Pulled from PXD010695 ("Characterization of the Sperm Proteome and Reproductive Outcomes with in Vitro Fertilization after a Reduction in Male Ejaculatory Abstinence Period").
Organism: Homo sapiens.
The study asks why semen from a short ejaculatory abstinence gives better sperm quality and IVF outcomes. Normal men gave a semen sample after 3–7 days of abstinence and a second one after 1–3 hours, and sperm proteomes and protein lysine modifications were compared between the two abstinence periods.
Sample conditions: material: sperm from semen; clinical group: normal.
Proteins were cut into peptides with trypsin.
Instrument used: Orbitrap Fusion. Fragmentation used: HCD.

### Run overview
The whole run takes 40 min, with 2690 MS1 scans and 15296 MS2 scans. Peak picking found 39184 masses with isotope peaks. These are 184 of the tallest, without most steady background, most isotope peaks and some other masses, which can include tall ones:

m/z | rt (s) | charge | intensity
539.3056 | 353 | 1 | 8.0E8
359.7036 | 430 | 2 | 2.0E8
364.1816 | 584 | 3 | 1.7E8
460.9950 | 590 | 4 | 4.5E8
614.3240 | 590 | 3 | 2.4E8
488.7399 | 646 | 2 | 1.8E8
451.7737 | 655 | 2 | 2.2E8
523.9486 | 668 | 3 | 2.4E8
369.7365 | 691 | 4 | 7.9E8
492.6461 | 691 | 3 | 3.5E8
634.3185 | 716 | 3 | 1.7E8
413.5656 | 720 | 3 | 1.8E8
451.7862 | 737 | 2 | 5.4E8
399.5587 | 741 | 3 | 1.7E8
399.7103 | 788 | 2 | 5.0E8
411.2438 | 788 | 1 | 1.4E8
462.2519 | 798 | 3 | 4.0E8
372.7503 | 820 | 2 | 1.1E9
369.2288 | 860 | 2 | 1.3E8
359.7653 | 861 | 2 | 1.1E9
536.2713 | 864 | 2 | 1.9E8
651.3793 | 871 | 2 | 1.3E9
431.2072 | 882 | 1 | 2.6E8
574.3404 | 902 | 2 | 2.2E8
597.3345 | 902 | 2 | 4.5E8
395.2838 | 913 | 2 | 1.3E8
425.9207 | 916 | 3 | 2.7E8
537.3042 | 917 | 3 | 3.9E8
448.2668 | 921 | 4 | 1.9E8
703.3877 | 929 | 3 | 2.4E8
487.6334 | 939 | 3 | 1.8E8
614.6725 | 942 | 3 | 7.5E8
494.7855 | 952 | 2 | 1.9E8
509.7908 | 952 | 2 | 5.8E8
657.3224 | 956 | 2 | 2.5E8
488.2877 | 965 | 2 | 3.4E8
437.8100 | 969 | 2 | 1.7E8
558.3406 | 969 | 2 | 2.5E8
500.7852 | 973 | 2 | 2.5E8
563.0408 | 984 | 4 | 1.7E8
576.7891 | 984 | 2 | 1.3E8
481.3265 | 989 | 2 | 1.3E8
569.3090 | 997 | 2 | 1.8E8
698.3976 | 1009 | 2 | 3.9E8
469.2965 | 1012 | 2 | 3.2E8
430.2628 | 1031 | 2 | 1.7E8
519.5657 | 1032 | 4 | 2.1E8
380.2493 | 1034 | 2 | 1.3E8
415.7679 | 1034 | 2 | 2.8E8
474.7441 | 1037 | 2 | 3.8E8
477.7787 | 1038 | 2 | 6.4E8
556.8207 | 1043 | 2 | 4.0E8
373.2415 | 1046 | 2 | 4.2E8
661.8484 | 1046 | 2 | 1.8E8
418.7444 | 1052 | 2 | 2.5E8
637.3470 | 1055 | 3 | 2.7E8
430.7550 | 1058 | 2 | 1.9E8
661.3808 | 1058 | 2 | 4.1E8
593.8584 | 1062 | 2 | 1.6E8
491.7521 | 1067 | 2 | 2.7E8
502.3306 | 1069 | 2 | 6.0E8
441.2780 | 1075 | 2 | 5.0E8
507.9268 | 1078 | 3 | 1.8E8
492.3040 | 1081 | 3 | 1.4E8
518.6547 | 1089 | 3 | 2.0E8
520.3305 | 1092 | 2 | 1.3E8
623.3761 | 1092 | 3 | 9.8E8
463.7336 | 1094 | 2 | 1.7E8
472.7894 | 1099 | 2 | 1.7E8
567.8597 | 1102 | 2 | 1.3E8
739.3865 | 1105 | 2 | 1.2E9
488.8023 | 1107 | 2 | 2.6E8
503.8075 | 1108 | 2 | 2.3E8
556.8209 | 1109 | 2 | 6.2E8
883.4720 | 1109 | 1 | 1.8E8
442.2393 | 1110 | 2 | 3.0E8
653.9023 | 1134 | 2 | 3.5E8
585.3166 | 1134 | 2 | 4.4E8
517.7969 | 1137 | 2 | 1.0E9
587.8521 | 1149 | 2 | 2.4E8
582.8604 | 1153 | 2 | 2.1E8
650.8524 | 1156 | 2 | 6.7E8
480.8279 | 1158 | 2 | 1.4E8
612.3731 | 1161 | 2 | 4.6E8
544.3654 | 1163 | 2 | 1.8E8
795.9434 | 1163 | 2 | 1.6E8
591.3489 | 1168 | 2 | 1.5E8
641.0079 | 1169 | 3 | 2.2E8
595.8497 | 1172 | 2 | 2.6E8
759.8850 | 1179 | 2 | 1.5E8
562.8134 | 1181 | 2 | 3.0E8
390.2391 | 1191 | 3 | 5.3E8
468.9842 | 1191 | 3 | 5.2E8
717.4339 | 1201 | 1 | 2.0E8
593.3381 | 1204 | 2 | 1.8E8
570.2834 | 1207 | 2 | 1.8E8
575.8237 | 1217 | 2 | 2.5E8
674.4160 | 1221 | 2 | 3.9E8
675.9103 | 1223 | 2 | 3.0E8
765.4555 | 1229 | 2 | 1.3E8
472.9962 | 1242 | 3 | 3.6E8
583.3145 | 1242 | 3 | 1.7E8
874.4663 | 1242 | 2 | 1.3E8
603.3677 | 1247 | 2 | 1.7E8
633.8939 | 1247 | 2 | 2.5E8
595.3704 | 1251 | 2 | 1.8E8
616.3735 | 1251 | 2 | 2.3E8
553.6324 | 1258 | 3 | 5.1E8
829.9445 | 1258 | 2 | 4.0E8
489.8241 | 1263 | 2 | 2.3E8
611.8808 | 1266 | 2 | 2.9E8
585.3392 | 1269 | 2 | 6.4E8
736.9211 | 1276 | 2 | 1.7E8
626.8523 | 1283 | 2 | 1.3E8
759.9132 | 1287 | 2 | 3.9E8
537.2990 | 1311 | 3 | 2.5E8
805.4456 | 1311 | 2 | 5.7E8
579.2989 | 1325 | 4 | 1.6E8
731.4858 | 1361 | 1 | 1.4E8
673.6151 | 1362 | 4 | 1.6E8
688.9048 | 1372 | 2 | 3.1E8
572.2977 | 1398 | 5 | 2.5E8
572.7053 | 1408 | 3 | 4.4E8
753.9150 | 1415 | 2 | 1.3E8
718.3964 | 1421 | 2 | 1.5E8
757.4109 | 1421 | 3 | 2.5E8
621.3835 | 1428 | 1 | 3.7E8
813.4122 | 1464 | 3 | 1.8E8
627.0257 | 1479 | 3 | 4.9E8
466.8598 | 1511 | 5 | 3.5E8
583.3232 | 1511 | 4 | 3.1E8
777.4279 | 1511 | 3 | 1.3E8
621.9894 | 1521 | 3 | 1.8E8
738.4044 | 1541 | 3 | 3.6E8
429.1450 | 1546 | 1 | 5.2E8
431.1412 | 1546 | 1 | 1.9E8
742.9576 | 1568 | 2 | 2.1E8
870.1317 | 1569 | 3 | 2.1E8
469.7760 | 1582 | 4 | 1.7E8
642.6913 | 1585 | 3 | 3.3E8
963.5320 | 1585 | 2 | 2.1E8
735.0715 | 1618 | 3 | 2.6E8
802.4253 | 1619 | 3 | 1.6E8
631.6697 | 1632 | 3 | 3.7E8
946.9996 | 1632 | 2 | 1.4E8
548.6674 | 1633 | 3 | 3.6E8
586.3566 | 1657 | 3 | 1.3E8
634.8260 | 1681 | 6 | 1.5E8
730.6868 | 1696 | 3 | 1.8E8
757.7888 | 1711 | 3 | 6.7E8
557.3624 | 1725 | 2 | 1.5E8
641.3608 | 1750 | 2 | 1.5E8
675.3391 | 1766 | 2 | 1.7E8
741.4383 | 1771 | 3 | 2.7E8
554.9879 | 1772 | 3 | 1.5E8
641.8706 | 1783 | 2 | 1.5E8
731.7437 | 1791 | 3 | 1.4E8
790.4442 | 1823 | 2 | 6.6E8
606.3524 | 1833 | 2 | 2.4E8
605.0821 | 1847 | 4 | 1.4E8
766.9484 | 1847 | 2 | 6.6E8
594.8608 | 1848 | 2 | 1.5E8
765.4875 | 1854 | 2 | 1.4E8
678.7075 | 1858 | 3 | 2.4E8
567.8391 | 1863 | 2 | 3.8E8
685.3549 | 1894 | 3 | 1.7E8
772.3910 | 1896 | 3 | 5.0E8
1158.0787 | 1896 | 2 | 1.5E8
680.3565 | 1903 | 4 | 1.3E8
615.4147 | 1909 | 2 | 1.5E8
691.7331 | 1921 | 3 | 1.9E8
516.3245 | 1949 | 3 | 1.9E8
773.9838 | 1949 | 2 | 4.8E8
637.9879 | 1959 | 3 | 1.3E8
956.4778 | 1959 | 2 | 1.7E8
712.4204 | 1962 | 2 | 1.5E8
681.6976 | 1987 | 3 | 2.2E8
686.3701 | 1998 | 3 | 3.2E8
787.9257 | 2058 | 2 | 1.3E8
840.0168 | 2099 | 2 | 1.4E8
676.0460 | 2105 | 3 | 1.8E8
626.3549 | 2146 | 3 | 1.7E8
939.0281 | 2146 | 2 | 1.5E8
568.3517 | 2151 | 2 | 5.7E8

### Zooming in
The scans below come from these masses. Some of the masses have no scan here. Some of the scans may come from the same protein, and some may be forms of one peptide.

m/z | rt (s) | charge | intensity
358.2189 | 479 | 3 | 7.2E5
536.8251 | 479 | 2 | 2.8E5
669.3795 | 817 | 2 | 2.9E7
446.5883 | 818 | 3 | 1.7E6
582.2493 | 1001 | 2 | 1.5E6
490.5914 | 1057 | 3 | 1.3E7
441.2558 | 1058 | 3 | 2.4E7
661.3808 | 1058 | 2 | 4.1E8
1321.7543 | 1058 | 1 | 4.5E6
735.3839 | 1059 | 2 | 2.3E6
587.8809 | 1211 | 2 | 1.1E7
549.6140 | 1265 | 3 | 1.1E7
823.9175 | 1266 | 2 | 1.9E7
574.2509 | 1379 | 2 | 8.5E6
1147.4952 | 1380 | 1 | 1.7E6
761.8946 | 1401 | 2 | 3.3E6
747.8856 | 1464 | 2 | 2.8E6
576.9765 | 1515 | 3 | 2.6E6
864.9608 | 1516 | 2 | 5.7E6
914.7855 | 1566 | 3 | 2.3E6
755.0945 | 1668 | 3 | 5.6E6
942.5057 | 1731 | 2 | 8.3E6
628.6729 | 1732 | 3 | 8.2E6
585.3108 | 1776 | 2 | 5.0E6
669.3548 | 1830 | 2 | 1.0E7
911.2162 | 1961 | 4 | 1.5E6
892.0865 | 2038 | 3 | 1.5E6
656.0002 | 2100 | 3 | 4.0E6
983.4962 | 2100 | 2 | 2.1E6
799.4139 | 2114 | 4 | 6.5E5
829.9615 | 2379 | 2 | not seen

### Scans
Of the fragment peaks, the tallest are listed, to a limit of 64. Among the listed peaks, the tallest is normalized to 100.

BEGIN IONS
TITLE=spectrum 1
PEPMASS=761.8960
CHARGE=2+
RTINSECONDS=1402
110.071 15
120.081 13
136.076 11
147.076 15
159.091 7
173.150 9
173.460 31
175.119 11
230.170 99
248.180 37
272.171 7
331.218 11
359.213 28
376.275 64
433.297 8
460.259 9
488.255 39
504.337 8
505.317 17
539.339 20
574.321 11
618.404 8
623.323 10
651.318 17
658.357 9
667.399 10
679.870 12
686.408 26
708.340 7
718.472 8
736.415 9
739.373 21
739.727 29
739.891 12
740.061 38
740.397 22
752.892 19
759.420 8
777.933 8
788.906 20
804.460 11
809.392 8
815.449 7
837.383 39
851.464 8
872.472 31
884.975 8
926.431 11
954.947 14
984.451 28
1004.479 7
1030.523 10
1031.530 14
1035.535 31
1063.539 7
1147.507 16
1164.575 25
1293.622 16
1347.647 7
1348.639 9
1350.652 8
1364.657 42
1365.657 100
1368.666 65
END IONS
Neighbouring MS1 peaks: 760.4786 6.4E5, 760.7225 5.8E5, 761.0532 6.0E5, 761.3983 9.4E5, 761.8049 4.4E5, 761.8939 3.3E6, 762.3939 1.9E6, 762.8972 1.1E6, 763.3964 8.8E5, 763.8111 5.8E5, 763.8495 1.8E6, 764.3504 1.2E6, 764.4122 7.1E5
Annotation:
* 376.275 = y1
* 539.339 = y2
* 686.408 = y3
* 815.449 = y4
* 872.472 = y5
* 1035.535 = y6
* 1164.575 = y7
* 359.213 = b1
* 488.255 = b2
* 651.318 = b3
* 708.340 = b4
* 837.383 = b5
* 984.451 = b6
* 1147.507 = b7
* 331.218 = a1
* 460.259 = a2
* 623.323 = a3
* 809.392 = a5
* 752.892 = prec-H2O++
* 120.081 = immonium F
* 136.076 = immonium Y
* 230.170 = tag ion
Top candidate: (tmt)-EEYGEFYK(tmt)
Chance of being right: 0.99

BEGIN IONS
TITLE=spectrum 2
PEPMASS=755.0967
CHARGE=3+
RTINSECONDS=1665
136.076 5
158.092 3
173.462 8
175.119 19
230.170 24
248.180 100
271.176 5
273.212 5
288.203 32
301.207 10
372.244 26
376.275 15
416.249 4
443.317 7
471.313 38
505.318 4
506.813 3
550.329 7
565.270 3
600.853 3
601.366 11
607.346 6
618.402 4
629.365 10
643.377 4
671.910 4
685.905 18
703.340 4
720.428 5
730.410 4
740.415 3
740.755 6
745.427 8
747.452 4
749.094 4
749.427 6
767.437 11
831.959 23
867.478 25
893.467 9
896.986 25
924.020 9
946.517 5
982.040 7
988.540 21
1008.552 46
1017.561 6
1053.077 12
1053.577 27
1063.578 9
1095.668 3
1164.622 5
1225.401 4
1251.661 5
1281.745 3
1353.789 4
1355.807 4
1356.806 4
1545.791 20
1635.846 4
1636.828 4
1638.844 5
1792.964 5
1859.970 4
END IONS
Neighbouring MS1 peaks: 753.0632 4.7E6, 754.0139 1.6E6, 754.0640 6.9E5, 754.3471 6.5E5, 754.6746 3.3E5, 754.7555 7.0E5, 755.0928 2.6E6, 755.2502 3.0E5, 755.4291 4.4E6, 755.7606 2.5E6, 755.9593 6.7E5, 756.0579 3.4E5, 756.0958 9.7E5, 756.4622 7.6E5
Annotation: none
Top candidate: no reliable match

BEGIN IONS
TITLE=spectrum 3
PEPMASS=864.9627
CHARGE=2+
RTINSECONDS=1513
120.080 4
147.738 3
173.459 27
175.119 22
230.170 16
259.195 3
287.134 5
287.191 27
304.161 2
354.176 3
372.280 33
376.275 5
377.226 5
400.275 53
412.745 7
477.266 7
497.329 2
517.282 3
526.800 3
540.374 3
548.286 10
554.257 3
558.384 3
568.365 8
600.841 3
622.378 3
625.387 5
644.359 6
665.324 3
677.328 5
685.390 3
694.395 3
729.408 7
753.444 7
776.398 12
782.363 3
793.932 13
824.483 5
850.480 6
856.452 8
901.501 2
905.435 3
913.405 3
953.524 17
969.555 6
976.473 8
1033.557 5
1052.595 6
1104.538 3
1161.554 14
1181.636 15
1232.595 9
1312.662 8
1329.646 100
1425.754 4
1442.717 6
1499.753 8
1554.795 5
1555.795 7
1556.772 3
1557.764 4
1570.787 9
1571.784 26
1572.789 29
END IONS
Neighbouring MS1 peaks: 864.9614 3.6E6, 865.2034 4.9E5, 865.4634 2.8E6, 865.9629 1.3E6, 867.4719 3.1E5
Annotation:
* 175.119 = y1
* 304.161 = y2
* 548.286 = y4
* 677.328 = y5
* 776.398 = y6
* 905.435 = y7
* 976.473 = y8
* 1104.538 = y9
* 1161.554 = y10
* 1232.595 = y11
* 1329.646 = y12
* 665.324 = y12++
* 1442.717 = y13
* 287.191 = b1
* 400.275 = b2
* 497.329 = b3
* 568.365 = b4
* 625.387 = b5
* 753.444 = b6
* 824.483 = b7
* 953.524 = b8
* 1052.595 = b9
* 1181.636 = b10
* 1425.754 = b12
* 1554.795 = b13
* 287.134 = y2-NH3
* 259.195 = a1
* 372.280 = a2
* 540.374 = a4
* 856.452 = prec-NH3++
* 354.176 = internal-PAGQ
* 554.257 = internal-PAGQAE
* 230.170 = tag ion
* 1555.795 = b13 isotope
Top candidate: (tmt)-GLPAGQAEVEMIER
Chance of being right: 0.99

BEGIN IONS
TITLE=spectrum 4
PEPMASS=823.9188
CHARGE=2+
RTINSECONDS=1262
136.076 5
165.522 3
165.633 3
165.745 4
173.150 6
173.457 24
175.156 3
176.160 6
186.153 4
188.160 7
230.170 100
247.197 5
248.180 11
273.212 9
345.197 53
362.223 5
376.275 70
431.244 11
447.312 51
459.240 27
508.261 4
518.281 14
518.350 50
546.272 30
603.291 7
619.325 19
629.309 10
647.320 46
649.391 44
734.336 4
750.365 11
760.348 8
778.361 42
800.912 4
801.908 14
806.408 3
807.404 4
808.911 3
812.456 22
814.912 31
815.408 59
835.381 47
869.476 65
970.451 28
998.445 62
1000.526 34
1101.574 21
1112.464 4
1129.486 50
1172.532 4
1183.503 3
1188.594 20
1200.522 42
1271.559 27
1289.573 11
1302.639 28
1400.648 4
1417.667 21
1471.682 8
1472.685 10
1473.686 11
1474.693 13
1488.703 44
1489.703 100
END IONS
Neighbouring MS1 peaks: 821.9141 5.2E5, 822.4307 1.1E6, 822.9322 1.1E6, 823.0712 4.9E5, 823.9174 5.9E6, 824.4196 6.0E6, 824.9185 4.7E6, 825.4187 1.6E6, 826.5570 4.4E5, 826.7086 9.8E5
Annotation:
* 376.275 = y1
* 447.312 = y2
* 518.350 = y3
* 649.391 = y4
* 812.456 = y5
* 869.476 = y6
* 1188.594 = y9
* 1302.639 = y10
* 345.197 = b1
* 459.240 = b2
* 546.272 = b3
* 647.320 = b4
* 778.361 = b5
* 835.381 = b6
* 998.445 = b7
* 1129.486 = b8
* 1200.522 = b9
* 1271.559 = b10
* 629.309 = b4-H2O
* 760.348 = b5-H2O
* 1112.464 = b8-NH3
* 1183.503 = b9-NH3
* 431.244 = a2
* 518.281 = a3
* 619.325 = a4
* 750.365 = a5
* 970.451 = a7
* 1172.532 = a9
* 814.912 = prec-H2O++
* 815.408 = prec-NH3++
* 136.076 = immonium Y
* 230.170 = tag ion
Top candidate: (tmt)-DNSTMGYMAAK(tmt)
Chance of being right: 0.99

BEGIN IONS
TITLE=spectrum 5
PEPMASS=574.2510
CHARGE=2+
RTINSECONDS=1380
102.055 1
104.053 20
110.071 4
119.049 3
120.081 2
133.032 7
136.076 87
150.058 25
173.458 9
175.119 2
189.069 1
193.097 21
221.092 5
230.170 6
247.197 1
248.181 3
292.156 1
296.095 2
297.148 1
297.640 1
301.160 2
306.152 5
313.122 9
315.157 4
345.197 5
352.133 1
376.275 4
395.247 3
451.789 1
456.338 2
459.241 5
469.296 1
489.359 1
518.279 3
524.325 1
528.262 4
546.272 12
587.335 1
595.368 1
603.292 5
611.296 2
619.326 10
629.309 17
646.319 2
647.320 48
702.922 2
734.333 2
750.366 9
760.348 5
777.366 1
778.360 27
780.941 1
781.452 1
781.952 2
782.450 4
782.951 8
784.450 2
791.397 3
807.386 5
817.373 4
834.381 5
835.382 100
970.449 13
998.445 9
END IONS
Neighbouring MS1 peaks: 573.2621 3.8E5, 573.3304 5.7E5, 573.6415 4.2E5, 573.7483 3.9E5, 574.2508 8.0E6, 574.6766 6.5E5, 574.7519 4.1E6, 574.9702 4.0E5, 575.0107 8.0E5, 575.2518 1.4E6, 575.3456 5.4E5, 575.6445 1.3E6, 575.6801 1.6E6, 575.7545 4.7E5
Compared with scan 4, the neutral mass is about 499.34 Da lighter. Shared peaks include that scan's b1, b2, b3, b4, b5, b6 and b7. Moved by the same mass: that scan's y4 to 150.058 (y1 here), y5 to 313.122 (y2 here).
Annotation:
* 150.058 = y1
* 313.122 = y2
* 345.197 = b1
* 459.241 = b2
* 546.272 = b3
* 647.320 = b4
* 778.360 = b5
* 835.382 = b6
* 998.445 = b7
* 352.133 = y3-H2O
* 528.262 = b3-H2O
* 629.309 = b4-H2O
* 760.348 = b5-H2O
* 817.373 = b6-H2O
* 518.279 = a3
* 619.326 = a4
* 750.366 = a5
* 807.386 = a6
* 970.449 = a7
* 189.069 = internal-MG
* 193.097 = internal-GY-CO
* 221.092 = internal-GY
* 104.053 = immonium M
* 136.076 = immonium Y
* 230.170 = tag ion
Top candidate: (tmt)-DNSTMGYM
Chance of being right: 0.99

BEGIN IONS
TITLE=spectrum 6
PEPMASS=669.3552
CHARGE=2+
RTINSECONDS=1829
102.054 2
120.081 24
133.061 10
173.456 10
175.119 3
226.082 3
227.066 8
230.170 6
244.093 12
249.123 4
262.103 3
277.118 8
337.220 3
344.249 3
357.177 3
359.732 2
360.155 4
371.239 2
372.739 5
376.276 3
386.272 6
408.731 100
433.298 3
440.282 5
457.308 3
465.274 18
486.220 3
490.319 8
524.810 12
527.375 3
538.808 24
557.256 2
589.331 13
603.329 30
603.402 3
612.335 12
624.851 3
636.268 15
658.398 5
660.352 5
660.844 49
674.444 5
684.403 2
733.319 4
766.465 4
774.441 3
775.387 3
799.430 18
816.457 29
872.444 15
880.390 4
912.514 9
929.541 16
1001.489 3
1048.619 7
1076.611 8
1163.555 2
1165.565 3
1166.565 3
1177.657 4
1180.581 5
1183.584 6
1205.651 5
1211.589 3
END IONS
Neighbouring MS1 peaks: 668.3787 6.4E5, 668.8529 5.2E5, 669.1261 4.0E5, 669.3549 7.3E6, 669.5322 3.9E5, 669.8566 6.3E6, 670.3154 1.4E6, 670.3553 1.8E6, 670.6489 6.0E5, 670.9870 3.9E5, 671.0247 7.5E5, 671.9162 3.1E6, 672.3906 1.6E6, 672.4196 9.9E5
Annotation:
* 133.061 = y1
* 262.103 = y2
* 386.272 = b1
* 457.308 = b2
* 816.457 = b5
* 408.731 = b5++
* 929.541 = b6
* 465.274 = b6++
* 1076.611 = b7
* 538.808 = b7++
* 1205.651 = b8
* 603.329 = b8++
* 244.093 = y2-H2O
* 440.282 = b2-NH3
* 684.403 = b4-NH3
* 799.430 = b5-NH3
* 912.514 = b6-NH3
* 1048.619 = a7
* 1177.657 = a8
* 660.352 = prec-H2O++
* 660.844 = prec-NH3++
* 249.123 = internal-FE-CO
* 277.118 = internal-FE
* 360.155 = internal-PFD
* 102.054 = immonium E
* 120.081 = immonium F
* 230.170 = tag ion
Top candidate: (tmt)-RAPFDLFEN
Chance of being right: 0.99

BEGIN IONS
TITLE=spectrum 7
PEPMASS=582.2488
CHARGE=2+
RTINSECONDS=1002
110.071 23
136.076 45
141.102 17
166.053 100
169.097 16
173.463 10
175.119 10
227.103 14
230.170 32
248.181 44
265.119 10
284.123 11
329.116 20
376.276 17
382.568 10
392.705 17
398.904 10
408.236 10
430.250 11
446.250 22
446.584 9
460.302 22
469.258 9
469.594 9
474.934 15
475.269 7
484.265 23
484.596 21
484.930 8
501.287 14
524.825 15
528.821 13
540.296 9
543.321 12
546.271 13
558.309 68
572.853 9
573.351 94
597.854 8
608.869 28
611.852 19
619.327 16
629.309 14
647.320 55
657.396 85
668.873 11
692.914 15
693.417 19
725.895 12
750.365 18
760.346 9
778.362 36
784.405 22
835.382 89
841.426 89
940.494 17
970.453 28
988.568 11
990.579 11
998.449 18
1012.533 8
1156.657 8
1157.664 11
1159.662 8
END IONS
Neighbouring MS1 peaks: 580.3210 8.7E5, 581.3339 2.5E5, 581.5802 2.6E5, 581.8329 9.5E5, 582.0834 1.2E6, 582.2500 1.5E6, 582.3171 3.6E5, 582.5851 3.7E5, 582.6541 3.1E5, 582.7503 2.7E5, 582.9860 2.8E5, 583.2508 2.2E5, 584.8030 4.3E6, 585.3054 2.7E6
Against scan 5, the neutral mass is about 16.00 Da heavier. Shared peaks include scan 5's b3, b4, b5, b6 and b7. Shifted by that mass: scan 5's y1 to 166.053, y2 to 329.116.
Annotation:
* 166.053 = y1
* 329.116 = y2
* 546.271 = b3
* 647.320 = b4
* 778.362 = b5
* 835.382 = b6
* 998.449 = b7
* 265.119 = y2-CH4SO
* 629.309 = b4-H2O
* 760.346 = b5-H2O
* 619.327 = a4
* 750.365 = a5
* 970.453 = a7
* 136.076 = immonium Y
* 230.170 = tag ion
Top candidate: (tmt)-DNSTMGYM(ox)
Chance of being right: 0.99

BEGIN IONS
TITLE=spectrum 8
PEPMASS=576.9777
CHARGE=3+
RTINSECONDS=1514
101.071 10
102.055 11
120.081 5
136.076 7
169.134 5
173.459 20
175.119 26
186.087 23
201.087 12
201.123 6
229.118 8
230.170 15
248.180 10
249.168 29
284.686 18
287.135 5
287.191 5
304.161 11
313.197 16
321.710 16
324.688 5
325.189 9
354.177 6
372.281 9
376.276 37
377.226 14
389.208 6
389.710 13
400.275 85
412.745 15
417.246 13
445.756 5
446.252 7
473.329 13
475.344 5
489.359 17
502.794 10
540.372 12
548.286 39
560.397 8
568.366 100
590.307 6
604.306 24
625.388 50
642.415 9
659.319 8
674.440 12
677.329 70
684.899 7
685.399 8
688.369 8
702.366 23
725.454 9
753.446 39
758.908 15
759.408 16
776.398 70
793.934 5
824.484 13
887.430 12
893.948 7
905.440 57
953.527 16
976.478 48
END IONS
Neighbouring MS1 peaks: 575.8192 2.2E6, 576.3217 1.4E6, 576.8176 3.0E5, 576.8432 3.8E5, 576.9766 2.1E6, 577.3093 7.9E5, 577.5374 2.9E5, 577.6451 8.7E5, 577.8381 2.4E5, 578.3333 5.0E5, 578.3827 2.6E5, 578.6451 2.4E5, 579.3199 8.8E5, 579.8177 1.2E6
The same neutral mass as scan 3, in a different charge state and at about the same time. The peaks in common include scan 3's b8, y1, y2, y4, y5, y6, y7 and y8.
Annotation:
* 175.119 = y1
* 304.161 = y2
* 417.246 = y3
* 548.286 = y4
* 677.329 = y5
* 776.398 = y6
* 905.440 = y7
* 976.478 = y8
* 287.191 = b1
* 400.275 = b2
* 568.366 = b4
* 625.388 = b5
* 753.446 = b6
* 824.484 = b7
* 953.527 = b8
* 287.135 = y2-NH3
* 659.319 = y5-H2O
* 887.430 = y7-H2O
* 372.281 = a2
* 540.372 = a4
* 725.454 = a6
* 186.087 = internal-GQ
* 201.087 = internal-AE
* 201.123 = internal-EV-CO
* 229.118 = internal-EV
* 354.177 = internal-PAGQ
* 101.071 = immonium Q
* 102.055 = immonium E
* 230.170 = tag ion
Top candidate: (tmt)-GLPAGQAEVEMIER
Chance of being right: 0.99

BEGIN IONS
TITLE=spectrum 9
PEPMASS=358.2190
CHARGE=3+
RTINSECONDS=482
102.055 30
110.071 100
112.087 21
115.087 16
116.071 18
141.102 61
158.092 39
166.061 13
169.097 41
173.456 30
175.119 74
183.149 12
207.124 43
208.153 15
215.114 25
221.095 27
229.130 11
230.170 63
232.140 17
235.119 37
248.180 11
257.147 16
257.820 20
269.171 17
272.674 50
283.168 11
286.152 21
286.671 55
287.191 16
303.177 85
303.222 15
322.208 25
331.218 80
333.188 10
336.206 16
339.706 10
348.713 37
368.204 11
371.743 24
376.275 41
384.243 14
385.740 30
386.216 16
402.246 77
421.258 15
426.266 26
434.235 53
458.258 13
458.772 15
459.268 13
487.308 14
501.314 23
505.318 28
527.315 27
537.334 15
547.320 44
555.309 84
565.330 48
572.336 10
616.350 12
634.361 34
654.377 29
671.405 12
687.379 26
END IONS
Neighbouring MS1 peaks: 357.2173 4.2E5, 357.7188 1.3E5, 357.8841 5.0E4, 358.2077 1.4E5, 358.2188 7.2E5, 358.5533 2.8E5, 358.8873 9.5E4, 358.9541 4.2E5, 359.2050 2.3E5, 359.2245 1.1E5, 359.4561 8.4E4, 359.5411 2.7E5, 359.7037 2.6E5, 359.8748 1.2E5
Annotation:
* 175.119 = y1
* 232.140 = y2
* 303.177 = y3
* 402.246 = y4
* 501.314 = y5
* 687.379 = y7
* 572.336 = b3
* 286.671 = b3++
* 671.405 = b4
* 336.206 = b4++
* 385.740 = b5++
* 421.258 = b6++
* 158.092 = y1-NH3
* 215.114 = y2-NH3
* 286.152 = y3-NH3
* 426.266 = b2-NH3
* 555.309 = b3-NH3
* 654.377 = b4-NH3
* 102.055 = immonium E
* 112.087 = immonium R-NH3
* 230.170 = tag ion
Top candidate: (tmt)-RGEVVAGR
Chance of being right: 0.99

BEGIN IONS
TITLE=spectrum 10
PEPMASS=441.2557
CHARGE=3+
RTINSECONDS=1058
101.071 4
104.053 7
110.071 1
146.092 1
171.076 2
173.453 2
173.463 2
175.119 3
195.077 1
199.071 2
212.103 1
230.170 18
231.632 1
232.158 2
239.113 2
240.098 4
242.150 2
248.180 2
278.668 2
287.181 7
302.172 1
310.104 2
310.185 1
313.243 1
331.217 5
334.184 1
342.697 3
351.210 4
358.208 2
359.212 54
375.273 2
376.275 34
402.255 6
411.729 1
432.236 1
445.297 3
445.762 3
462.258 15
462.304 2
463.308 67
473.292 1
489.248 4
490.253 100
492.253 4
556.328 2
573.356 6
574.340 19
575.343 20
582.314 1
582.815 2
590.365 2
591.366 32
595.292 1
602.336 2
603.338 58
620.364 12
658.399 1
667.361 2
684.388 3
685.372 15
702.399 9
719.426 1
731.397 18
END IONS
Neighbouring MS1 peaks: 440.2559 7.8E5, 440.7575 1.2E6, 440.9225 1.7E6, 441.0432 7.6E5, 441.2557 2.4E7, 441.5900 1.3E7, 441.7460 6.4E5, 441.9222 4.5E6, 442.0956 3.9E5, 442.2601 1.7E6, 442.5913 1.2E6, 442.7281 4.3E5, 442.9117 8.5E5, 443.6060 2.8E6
Annotation:
* 376.275 = y1
* 463.308 = y2
* 232.158 = y2++
* 591.366 = y3
* 719.426 = y4
* 359.212 = b1
* 490.253 = b2
* 603.338 = b3
* 731.397 = b4
* 445.297 = y2-H2O
* 573.356 = y3-H2O
* 574.340 = y3-NH3
* 287.181 = y3-H2O++
* 702.399 = y4-NH3
* 351.210 = y4-H2O++
* 331.217 = a1
* 462.258 = a2
* 575.343 = a3
* 242.150 = internal-LQ
* 101.071 = immonium Q
* 104.053 = immonium M
* 230.170 = tag ion
Top candidate: (tmt)-EMLQQSK(tmt)
Chance of being right: 0.99

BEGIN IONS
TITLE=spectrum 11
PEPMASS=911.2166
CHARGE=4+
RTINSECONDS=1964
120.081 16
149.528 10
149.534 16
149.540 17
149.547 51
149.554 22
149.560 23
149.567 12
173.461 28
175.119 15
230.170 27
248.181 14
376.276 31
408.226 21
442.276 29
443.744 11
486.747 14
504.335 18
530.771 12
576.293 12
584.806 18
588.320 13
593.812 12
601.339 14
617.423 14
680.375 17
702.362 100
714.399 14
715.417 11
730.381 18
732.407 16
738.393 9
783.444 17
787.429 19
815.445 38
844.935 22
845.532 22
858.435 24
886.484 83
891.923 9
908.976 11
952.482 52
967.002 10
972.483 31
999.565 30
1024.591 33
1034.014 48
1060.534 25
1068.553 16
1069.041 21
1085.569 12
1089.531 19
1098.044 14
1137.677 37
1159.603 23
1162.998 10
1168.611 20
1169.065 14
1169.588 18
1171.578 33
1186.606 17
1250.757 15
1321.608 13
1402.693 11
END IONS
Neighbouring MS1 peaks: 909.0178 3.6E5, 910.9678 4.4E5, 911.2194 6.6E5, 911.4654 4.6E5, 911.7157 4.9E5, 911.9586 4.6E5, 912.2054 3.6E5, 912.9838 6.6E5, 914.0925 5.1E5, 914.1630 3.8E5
Annotation:
* 175.119 = y1
* 680.375 = y9++
* 787.429 = y11++
* 844.935 = y12++
* 952.482 = y14++
* 1034.014 = y15++
* 1098.044 = y16++
* 1171.578 = y17++
* 601.339 = b3
* 730.381 = b4
* 858.435 = b5
* 972.483 = b6
* 1085.569 = b7
* 1186.606 = b8
* 1089.531 = y16-NH3++
* 1168.611 = b8-H2O
* 1169.588 = b8-NH3
* 120.081 = immonium F
* 230.170 = tag ion
Top candidate: (tmt)-ELEEQNLTLFQYSQDVDENLEEVNK(tmt)R as its M+1 isotope
Chance of being right: 0.99

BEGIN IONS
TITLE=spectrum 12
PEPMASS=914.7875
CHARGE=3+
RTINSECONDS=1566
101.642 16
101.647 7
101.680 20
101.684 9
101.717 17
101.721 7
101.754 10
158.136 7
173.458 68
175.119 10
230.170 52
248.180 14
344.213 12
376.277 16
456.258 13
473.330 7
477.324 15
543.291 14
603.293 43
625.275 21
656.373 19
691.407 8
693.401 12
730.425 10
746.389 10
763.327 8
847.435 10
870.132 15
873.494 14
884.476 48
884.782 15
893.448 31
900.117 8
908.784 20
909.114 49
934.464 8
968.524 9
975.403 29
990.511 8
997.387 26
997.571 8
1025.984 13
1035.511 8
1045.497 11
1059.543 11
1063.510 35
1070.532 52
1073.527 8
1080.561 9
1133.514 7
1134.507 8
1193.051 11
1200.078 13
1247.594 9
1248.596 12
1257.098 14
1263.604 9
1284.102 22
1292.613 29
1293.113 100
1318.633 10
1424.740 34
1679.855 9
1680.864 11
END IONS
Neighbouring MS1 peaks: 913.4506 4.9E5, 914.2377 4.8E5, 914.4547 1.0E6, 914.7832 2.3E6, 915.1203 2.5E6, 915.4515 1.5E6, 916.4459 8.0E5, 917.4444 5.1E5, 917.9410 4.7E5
Annotation:
* 175.119 = y1
* 456.258 = y4
* 543.291 = y5
* 656.373 = y6
* 884.476 = y8
* 997.571 = y9
* 1424.740 = y13
* 1679.855 = y16
* 746.389 = b5
* 847.435 = b6
* 934.464 = b7
* 1063.510 = b8
* 1247.594 = b10
* 1318.633 = b11
* 1045.497 = b8-H2O
* 1035.511 = a8
* 908.784 = prec-H2O+++
* 909.114 = prec-NH3+++
* 230.170 = tag ion
* 1248.596 = b10 isotope
* 1680.864 = y16 isotope
Top candidate: (tmt)-EATNTTSEPSAPSQDLLDLSPSPR
Chance of being right: 0.90

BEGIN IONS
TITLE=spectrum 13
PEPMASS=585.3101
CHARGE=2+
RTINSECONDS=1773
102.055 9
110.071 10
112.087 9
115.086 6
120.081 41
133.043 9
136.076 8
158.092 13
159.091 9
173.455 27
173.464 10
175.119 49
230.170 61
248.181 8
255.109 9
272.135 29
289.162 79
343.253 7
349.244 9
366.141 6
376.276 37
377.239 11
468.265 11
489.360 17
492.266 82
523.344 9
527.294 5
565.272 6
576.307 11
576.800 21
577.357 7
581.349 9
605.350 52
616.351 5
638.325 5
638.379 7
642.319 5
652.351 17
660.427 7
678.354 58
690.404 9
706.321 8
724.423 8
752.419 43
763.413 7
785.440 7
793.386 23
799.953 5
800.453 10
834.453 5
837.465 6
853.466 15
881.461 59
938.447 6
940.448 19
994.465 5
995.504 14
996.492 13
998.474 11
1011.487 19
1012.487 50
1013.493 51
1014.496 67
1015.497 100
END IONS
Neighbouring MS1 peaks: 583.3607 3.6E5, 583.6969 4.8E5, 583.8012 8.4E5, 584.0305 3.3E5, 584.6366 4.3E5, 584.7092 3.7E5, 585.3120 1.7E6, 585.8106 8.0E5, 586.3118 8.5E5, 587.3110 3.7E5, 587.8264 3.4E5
Annotation:
* 175.119 = y1
* 289.162 = y2
* 565.272 = y4
* 678.354 = y5
* 793.386 = y6
* 377.239 = b1
* 492.266 = b2
* 605.350 = b3
* 752.419 = b4
* 881.461 = b5
* 995.504 = b6
* 158.092 = y1-NH3
* 272.135 = y2-NH3
* 349.244 = a1
* 577.357 = a3
* 724.423 = a4
* 853.466 = a5
* 576.307 = prec-H2O++
* 576.800 = prec-NH3++
* 102.055 = immonium E
* 112.087 = immonium R-NH3
* 120.081 = immonium F
* 230.170 = tag ion
Top candidate: (tmt)-FDLFENR
Chance of being right: 0.99

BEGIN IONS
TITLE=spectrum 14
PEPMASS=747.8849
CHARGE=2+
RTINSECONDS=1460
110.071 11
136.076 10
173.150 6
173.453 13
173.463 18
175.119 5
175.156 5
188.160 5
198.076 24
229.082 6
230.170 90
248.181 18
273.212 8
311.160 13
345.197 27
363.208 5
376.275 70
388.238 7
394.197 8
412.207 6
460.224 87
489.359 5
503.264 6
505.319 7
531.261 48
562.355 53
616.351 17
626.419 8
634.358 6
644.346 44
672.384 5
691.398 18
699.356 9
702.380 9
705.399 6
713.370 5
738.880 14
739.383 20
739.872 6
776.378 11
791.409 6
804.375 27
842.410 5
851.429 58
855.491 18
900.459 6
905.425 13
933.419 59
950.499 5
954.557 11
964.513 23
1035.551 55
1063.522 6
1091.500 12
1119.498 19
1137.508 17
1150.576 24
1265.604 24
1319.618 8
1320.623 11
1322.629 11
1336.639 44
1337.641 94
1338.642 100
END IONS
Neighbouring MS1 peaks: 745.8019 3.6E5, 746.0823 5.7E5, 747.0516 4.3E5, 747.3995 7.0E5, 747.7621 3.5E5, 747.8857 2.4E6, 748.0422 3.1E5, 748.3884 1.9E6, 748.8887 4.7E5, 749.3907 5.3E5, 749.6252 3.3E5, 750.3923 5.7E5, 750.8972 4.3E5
Annotation:
* 376.275 = y1
* 562.355 = y2
* 691.398 = y3
* 851.429 = y4
* 964.513 = y5
* 1035.551 = y6
* 1150.576 = y7
* 345.197 = b1
* 460.224 = b2
* 531.261 = b3
* 644.346 = b4
* 804.375 = b5
* 933.419 = b6
* 1119.498 = b7
* 503.264 = a3
* 616.351 = a4
* 776.378 = a5
* 905.425 = a6
* 1091.500 = a7
* 738.880 = prec-H2O++
* 230.170 = tag ion
* 739.383 = prec-H2O++ isotope
Top candidate: (tmt)-DDAIC(cam)EWK(tmt)
Chance of being right: 0.99

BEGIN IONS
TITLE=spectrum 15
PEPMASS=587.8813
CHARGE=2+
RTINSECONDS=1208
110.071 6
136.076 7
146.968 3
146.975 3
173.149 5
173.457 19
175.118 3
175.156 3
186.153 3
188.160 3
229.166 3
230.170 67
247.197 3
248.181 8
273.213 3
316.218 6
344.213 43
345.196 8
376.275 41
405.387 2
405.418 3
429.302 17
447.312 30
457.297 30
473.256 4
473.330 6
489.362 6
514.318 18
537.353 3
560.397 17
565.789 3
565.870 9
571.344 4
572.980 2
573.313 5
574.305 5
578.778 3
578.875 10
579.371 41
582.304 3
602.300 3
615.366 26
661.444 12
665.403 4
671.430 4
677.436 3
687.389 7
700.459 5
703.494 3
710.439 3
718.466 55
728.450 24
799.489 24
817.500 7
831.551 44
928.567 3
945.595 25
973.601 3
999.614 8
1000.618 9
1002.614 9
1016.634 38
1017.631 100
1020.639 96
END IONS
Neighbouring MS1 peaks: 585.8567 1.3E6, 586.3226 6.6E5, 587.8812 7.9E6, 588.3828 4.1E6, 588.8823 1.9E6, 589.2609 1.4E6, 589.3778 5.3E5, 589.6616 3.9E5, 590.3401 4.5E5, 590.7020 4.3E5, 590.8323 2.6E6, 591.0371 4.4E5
Annotation:
* 376.275 = y1
* 447.312 = y2
* 560.397 = y3
* 661.444 = y4
* 718.466 = y5
* 831.551 = y6
* 344.213 = b1
* 457.297 = b2
* 514.318 = b3
* 615.366 = b4
* 728.450 = b5
* 799.489 = b6
* 700.459 = y5-H2O
* 710.439 = b5-H2O
* 316.218 = a1
* 429.302 = a2
* 578.875 = prec-H2O++
* 579.371 = prec-NH3++
* 230.170 = tag ion
Top candidate: (tmt)-NLGTIAK(tmt)
Chance of being right: 0.99

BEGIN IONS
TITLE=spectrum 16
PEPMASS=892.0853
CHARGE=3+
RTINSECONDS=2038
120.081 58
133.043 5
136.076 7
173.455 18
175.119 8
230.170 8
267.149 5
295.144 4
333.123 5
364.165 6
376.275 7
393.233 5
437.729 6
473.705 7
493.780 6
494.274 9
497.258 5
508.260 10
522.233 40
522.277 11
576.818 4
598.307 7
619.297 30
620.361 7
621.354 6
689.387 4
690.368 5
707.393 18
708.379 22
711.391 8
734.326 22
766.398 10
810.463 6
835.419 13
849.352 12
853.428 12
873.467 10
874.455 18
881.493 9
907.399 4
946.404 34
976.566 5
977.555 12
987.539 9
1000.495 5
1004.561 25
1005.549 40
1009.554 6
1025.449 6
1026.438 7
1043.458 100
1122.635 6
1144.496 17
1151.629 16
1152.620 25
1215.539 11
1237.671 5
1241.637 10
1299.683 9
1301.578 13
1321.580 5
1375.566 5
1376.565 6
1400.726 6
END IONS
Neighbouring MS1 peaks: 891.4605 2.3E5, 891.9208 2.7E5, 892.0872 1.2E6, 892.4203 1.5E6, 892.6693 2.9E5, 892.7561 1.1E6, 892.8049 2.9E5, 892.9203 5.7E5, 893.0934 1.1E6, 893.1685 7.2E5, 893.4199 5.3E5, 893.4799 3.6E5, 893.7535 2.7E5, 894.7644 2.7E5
Annotation:
* 175.119 = y1
* 619.297 = y5
* 734.326 = y6
* 849.352 = y7
* 946.404 = y8
* 473.705 = y8++
* 1043.458 = y9
* 522.233 = y9++
* 1144.496 = y10
* 1215.539 = y11
* 1375.566 = y12
* 393.233 = b1
* 508.260 = b2
* 708.379 = b4
* 1005.549 = b7
* 1152.620 = b8
* 1299.683 = b9
* 1025.449 = y9-H2O
* 1026.438 = y9-NH3
* 690.368 = b4-H2O
* 874.455 = b6-H2O
* 987.539 = b7-H2O
* 977.555 = a7
* 267.149 = internal-FF-CO
* 295.144 = internal-FF
* 333.123 = internal-C(cam)AT
* 120.081 = immonium F
* 133.043 = immonium C(cam)
* 136.076 = immonium Y
* 230.170 = tag ion
* 1376.565 = y12 isotope
Top candidate: (tmt)-YN(deam)LSPSIFFC(cam)ATPPDDGNLC(cam)R
Chance of being right: 0.90

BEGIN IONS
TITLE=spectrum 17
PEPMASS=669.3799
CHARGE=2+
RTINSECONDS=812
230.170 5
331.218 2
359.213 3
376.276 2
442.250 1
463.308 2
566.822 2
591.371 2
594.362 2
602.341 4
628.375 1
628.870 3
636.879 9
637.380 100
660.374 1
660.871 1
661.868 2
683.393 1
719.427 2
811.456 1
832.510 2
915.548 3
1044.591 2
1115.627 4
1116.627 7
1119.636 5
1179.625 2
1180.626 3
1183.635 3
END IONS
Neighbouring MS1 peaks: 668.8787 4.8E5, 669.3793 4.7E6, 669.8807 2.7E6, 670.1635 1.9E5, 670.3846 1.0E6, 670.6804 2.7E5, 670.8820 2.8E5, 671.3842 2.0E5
Relative to scan 10, the neutral mass is about 16.00 Da heavier. Shared peaks include that scan's b1, y1, y2, y3 and y4.
Annotation:
* 376.276 = y1
* 463.308 = y2
* 591.371 = y3
* 719.427 = y4
* 832.510 = y5
* 359.213 = b1
* 915.548 = y6-CH4SO
* 442.250 = b2-CH4SO
* 683.393 = b4-CH4SO
* 811.456 = b5-CH4SO
* 331.218 = a1
* 637.380 = prec-CH4SO++
* 660.374 = prec-H2O++
* 660.871 = prec-NH3++
* 230.170 = tag ion
Top candidate: (tmt)-EM(ox)LQQSK(tmt)
Chance of being right: 0.90

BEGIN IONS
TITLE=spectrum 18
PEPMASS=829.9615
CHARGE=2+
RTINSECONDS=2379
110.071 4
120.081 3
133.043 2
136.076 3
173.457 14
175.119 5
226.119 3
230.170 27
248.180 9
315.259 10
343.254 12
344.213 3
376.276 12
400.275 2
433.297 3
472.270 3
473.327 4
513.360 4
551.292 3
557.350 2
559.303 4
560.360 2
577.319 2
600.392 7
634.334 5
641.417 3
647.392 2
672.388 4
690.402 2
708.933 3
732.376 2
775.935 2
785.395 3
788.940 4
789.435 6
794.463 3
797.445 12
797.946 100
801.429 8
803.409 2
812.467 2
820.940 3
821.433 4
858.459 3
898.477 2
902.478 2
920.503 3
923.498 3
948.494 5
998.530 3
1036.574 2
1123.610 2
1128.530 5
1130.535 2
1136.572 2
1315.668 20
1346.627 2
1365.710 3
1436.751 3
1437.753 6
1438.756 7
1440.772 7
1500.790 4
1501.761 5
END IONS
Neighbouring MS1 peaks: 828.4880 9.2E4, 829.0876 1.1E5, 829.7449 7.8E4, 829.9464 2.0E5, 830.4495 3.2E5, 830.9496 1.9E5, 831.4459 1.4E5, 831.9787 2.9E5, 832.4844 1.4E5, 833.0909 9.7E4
Annotation:
* 376.276 = y1
* 343.254 = b1
* 513.360 = b3
* 789.435 = b5
* 315.259 = a1
* 120.081 = immonium F
* 230.170 = tag ion
Top candidate: (tmt)-ILGM(ox)EVM(ox)TFK(tmt)
Chance of being right: 0.45
Could also be: another sequence or form - 0.55
Apparently also in the isolation window: (tmt)-NQSLEFSTM(ox)K(tmt) (2+, m/z 829.94): b2 472.270, b3 559.303, b4 672.388, b5 801.429, y5 858.459, b6 948.494, b8 1136.572, y9 1315.668

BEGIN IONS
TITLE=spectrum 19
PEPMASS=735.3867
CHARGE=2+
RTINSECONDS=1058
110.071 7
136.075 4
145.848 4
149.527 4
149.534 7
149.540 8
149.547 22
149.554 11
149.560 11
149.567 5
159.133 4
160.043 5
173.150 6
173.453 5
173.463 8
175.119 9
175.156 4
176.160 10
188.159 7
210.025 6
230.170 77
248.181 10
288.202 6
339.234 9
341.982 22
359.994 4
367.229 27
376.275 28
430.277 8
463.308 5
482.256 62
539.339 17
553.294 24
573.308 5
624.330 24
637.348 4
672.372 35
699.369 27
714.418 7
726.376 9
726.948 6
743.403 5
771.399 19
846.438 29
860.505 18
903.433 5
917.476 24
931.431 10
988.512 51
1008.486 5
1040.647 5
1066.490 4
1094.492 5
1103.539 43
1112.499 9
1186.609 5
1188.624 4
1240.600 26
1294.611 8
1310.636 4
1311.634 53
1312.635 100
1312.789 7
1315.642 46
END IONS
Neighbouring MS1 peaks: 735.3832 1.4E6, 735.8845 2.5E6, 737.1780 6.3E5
Annotation:
* 376.275 = y1
* 539.339 = y2
* 699.369 = y3
* 846.438 = y4
* 917.476 = y5
* 988.512 = y6
* 1103.539 = y7
* 367.229 = b1
* 482.256 = b2
* 553.294 = b3
* 624.330 = b4
* 771.399 = b5
* 931.431 = b6
* 1094.492 = b7
* 339.234 = a1
* 743.403 = a5
* 903.433 = a6
* 1066.490 = a7
* 726.376 = prec-H2O++
* 110.071 = immonium H
* 136.075 = immonium Y
* 230.170 = tag ion
Top candidate: (tmt)-HN(deam)AAFC(cam)YK(tmt)
Chance of being right: 0.99

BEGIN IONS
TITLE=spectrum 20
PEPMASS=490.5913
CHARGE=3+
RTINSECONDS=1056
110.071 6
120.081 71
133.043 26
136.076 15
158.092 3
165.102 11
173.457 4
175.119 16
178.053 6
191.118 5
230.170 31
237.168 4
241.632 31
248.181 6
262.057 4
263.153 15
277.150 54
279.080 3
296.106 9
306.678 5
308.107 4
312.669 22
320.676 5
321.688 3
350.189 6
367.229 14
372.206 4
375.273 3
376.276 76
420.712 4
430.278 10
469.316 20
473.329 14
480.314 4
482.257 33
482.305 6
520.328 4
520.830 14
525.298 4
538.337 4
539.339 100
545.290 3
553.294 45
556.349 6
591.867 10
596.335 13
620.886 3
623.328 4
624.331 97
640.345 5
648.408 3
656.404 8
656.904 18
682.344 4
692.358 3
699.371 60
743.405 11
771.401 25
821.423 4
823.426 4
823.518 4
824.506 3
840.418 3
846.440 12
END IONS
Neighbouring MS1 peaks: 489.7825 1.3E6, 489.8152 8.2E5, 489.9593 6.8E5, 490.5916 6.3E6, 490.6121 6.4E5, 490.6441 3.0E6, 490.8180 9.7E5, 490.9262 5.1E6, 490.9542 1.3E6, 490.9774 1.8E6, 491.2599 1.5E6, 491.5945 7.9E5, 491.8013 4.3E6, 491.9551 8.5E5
The same neutral mass as scan 19, at another charge and at about the same time. Shared peaks include that scan's b2, b3, b4, b5, y1, y2, y3 and y4.
Annotation:
* 376.276 = y1
* 539.339 = y2
* 699.371 = y3
* 350.189 = y3++
* 846.440 = y4
* 367.229 = b1
* 482.257 = b2
* 241.632 = b2++
* 553.294 = b3
* 277.150 = b3++
* 624.331 = b4
* 312.669 = b4++
* 771.401 = b5
* 682.344 = y3-NH3
* 525.298 = a3
* 596.335 = a4
* 743.405 = a5
* 308.107 = internal-FC(cam)
* 110.071 = immonium H
* 120.081 = immonium F
* 133.043 = immonium C(cam)
* 136.076 = immonium Y
* 230.170 = tag ion
Top candidate: (tmt)-HN(deam)AAFC(cam)YK(tmt)
Chance of being right: 0.99

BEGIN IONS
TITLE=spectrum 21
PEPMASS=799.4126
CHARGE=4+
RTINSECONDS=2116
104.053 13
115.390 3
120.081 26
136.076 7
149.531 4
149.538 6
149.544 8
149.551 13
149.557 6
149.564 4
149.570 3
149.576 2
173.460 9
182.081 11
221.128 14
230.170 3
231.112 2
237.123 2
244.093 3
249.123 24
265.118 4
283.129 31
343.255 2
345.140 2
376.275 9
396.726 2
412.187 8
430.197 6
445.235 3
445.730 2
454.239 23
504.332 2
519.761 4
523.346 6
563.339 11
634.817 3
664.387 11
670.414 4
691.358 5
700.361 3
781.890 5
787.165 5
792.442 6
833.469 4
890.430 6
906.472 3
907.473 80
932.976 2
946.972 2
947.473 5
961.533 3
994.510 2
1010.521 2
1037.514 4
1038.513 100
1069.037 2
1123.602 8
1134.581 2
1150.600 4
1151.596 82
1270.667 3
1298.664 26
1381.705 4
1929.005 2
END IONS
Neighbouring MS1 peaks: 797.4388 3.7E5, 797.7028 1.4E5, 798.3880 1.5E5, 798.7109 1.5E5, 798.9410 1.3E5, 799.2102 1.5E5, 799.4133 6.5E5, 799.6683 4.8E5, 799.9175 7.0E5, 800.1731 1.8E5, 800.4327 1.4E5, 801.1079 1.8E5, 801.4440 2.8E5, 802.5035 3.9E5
Annotation:
* 376.275 = y1
* 523.346 = y2
* 670.414 = y3
* 833.469 = y4
* 961.533 = y5
* 907.473 = y13++
* 343.255 = b1
* 634.817 = b9++
* 1381.705 = b10
* 691.358 = b10++
* 890.430 = b14++
* 946.972 = b15++
* 994.510 = b16-H2O++
* 120.081 = immonium F
* 136.076 = immonium Y
* 230.170 = tag ion
* 947.473 = b15++ isotope
Top candidate: (tmt)-IQNAVHC(cam)TDLPEDGLLEVQYFFK(tmt)
Chance of being right: 0.90

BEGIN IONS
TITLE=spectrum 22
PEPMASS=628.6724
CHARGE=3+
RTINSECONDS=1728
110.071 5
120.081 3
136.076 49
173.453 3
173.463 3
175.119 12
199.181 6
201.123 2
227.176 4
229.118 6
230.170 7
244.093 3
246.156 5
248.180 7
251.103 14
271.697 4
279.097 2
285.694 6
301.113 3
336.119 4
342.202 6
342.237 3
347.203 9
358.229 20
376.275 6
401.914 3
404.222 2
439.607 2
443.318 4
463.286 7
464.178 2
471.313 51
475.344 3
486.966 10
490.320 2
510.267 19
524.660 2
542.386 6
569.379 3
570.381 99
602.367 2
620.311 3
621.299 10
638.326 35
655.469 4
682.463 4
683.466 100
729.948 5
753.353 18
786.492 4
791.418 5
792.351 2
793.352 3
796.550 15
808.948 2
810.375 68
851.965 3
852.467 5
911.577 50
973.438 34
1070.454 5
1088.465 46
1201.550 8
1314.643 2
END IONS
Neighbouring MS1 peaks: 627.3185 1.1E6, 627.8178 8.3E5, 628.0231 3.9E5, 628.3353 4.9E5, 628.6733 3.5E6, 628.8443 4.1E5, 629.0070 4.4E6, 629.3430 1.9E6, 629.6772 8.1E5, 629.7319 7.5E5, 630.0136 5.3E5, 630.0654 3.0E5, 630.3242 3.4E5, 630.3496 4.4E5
Annotation:
* 175.119 = y1
* 246.156 = y2
* 347.203 = y3
* 510.267 = y4
* 638.326 = y5
* 753.353 = y6
* 810.375 = y7
* 973.438 = y8
* 1088.465 = y9
* 1201.550 = y10
* 1314.643 = y11
* 358.229 = b1
* 471.313 = b2
* 570.381 = b3
* 683.466 = b4
* 796.550 = b5
* 911.577 = b6
* 620.311 = y5-H2O
* 621.299 = y5-NH3
* 793.352 = y7-NH3
* 1070.454 = y9-H2O
* 443.318 = a2
* 542.386 = a3
* 655.469 = a4
* 199.181 = internal-LI-CO
* 201.123 = internal-ID-CO
* 227.176 = internal-LI
* 229.118 = internal-ID
* 244.093 = internal-DQ
* 251.103 = internal-DY-CO
* 279.097 = internal-DY
* 301.113 = internal-GDQ
* 336.119 = internal-DYG
* 342.202 = internal-LID
* 464.178 = internal-YGDQ
* 136.076 = immonium Y
* 230.170 = tag ion
Top candidate: (tmt)-QLVLIDYGDQYTAR
Chance of being right: 0.99

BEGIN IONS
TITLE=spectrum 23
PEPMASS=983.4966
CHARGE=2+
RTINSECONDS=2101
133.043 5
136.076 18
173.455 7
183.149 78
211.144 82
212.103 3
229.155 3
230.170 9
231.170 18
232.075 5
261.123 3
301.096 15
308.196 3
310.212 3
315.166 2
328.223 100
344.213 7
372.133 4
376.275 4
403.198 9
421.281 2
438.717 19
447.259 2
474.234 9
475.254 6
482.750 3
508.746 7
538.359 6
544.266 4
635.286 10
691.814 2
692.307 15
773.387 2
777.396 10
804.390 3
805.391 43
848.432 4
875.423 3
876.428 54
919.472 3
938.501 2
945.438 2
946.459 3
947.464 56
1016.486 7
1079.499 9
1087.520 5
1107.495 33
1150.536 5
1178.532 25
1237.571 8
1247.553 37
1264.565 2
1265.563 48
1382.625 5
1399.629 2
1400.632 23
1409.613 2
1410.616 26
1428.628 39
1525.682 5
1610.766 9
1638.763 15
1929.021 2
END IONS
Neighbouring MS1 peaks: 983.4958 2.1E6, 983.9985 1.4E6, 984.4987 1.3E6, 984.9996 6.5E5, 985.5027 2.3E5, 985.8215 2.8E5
Annotation:
* 231.170 = y2
* 328.223 = y3
* 538.359 = y5
* 344.213 = b1
* 475.254 = b2
* 635.286 = b3
* 692.307 = b4
* 805.391 = b5
* 876.428 = b6
* 947.464 = b7
* 1107.495 = b8
* 1178.532 = b9
* 1265.563 = b10
* 1428.628 = b11
* 1525.682 = b12
* 1638.763 = b13
* 310.212 = y3-H2O
* 1247.553 = b10-H2O
* 1410.616 = b11-H2O
* 447.259 = a2
* 777.396 = a5
* 848.432 = a6
* 919.472 = a7
* 1079.499 = a8
* 1150.536 = a9
* 1237.571 = a10
* 1400.632 = a11
* 1610.766 = a13
* 183.149 = internal-PI-CO
* 211.144 = internal-PI
* 232.075 = internal-AC(cam)
* 261.123 = internal-YP
* 308.196 = internal-PIP
* 421.281 = internal-PIPL
* 133.043 = immonium C(cam)
* 136.076 = immonium Y
* 230.170 = tag ion
Top candidate: (tmt)-NMC(cam)GLAAC(cam)ASYPIPLV
Chance of being right: 0.99

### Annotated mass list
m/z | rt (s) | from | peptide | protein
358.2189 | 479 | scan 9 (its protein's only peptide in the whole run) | (tmt)-RGEVVAGR | OGFOD3 (rests on one peptide)
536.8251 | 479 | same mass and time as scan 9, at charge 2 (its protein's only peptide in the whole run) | (tmt)-RGEVVAGR | OGFOD3 (rests on one peptide)
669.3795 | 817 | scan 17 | (tmt)-EM(ox)LQQSK(tmt) | HSP90AA1 (or a close relative)
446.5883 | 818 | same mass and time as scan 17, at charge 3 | (tmt)-EM(ox)LQQSK(tmt) | HSP90AA1 (or a close relative)
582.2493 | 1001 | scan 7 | (tmt)-DNSTMGYM(ox) | HSP90AA1 (or a close relative)
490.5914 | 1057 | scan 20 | (tmt)-HN(deam)AAFC(cam)YK(tmt) | SORD
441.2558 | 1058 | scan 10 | (tmt)-EMLQQSK(tmt) | HSP90AA1 (or a close relative)
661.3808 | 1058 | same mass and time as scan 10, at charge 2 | (tmt)-EMLQQSK(tmt) | HSP90AA1 (or a close relative)
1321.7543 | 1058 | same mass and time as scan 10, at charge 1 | (tmt)-EMLQQSK(tmt) | HSP90AA1 (or a close relative)
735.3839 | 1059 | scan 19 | (tmt)-HN(deam)AAFC(cam)YK(tmt) | SORD
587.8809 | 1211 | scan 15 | (tmt)-NLGTIAK(tmt) | HSP90AA1 (or a close relative)
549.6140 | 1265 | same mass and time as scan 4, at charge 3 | (tmt)-DNSTMGYMAAK(tmt) | HSP90AA1
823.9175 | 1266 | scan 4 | (tmt)-DNSTMGYMAAK(tmt) | HSP90AA1
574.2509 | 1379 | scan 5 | (tmt)-DNSTMGYM | HSP90AA1 (or a close relative)
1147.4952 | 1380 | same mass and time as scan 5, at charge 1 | (tmt)-DNSTMGYM | HSP90AA1 (or a close relative)
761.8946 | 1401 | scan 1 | (tmt)-EEYGEFYK(tmt) | HSP90AA1 (or a close relative)
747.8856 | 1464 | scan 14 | (tmt)-DDAIC(cam)EWK(tmt) | NME7
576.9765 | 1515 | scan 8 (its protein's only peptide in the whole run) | (tmt)-GLPAGQAEVEMIER | CFAP91 (rests on one peptide)
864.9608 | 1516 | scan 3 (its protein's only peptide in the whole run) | (tmt)-GLPAGQAEVEMIER | CFAP91 (rests on one peptide)
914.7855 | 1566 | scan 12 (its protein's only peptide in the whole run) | (tmt)-EATNTTSEPSAPSQDLLDLSPSPR | TOM1L1 (rests on one peptide)
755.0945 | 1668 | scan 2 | unlabelled | -
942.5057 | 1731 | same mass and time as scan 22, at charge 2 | (tmt)-QLVLIDYGDQYTAR | NME7
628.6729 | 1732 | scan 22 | (tmt)-QLVLIDYGDQYTAR | NME7
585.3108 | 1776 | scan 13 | (tmt)-FDLFENR | HSP90AA1
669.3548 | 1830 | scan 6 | (tmt)-RAPFDLFEN | HSP90AA1 (or a close relative)
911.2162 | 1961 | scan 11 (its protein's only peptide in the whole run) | (tmt)-ELEEQNLTLFQYSQDVDENLEEVNK(tmt)R as its M+1 isotope | CCDC38 (rests on one peptide)
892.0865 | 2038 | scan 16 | (tmt)-YN(deam)LSPSIFFC(cam)ATPPDDGNLC(cam)R | SORD
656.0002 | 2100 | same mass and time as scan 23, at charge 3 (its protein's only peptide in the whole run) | (tmt)-NMC(cam)GLAAC(cam)ASYPIPLV | CTSH (rests on one peptide)
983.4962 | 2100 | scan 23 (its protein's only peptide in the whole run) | (tmt)-NMC(cam)GLAAC(cam)ASYPIPLV | CTSH (rests on one peptide)
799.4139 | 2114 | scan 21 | (tmt)-IQNAVHC(cam)TDLPEDGLLEVQYFFK(tmt) | NME7
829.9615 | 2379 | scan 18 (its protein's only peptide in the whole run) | (tmt)-ILGM(ox)EVM(ox)TFK(tmt) (only a guess) | GLOD5, if the peptide is right (rests on one peptide)

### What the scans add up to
- Scans 1, 4, 5, 6, 7, 10, 13, 15 and 17: 7 peptides of Heat shock protein HSP 90-alpha (HSP90AA1, P07900). These scans cover residues 106-112, 307-314, 346-355, 401-407 and 621-631 of its 732 residues. 5 of the peptides could also come from a close relative.
- Scans 14, 21 and 22: 3 peptides of Nucleoside diphosphate kinase homolog 7 (NME7, Q9Y5B8). These scans cover residues 72-85, 166-173 and 350-372 of its 376 residues.
- Scans 16, 19 and 20: 2 peptides of Sorbitol dehydrogenase (SORD, Q00796). These scans cover residues 111-131 and 135-142 of its 357 residues.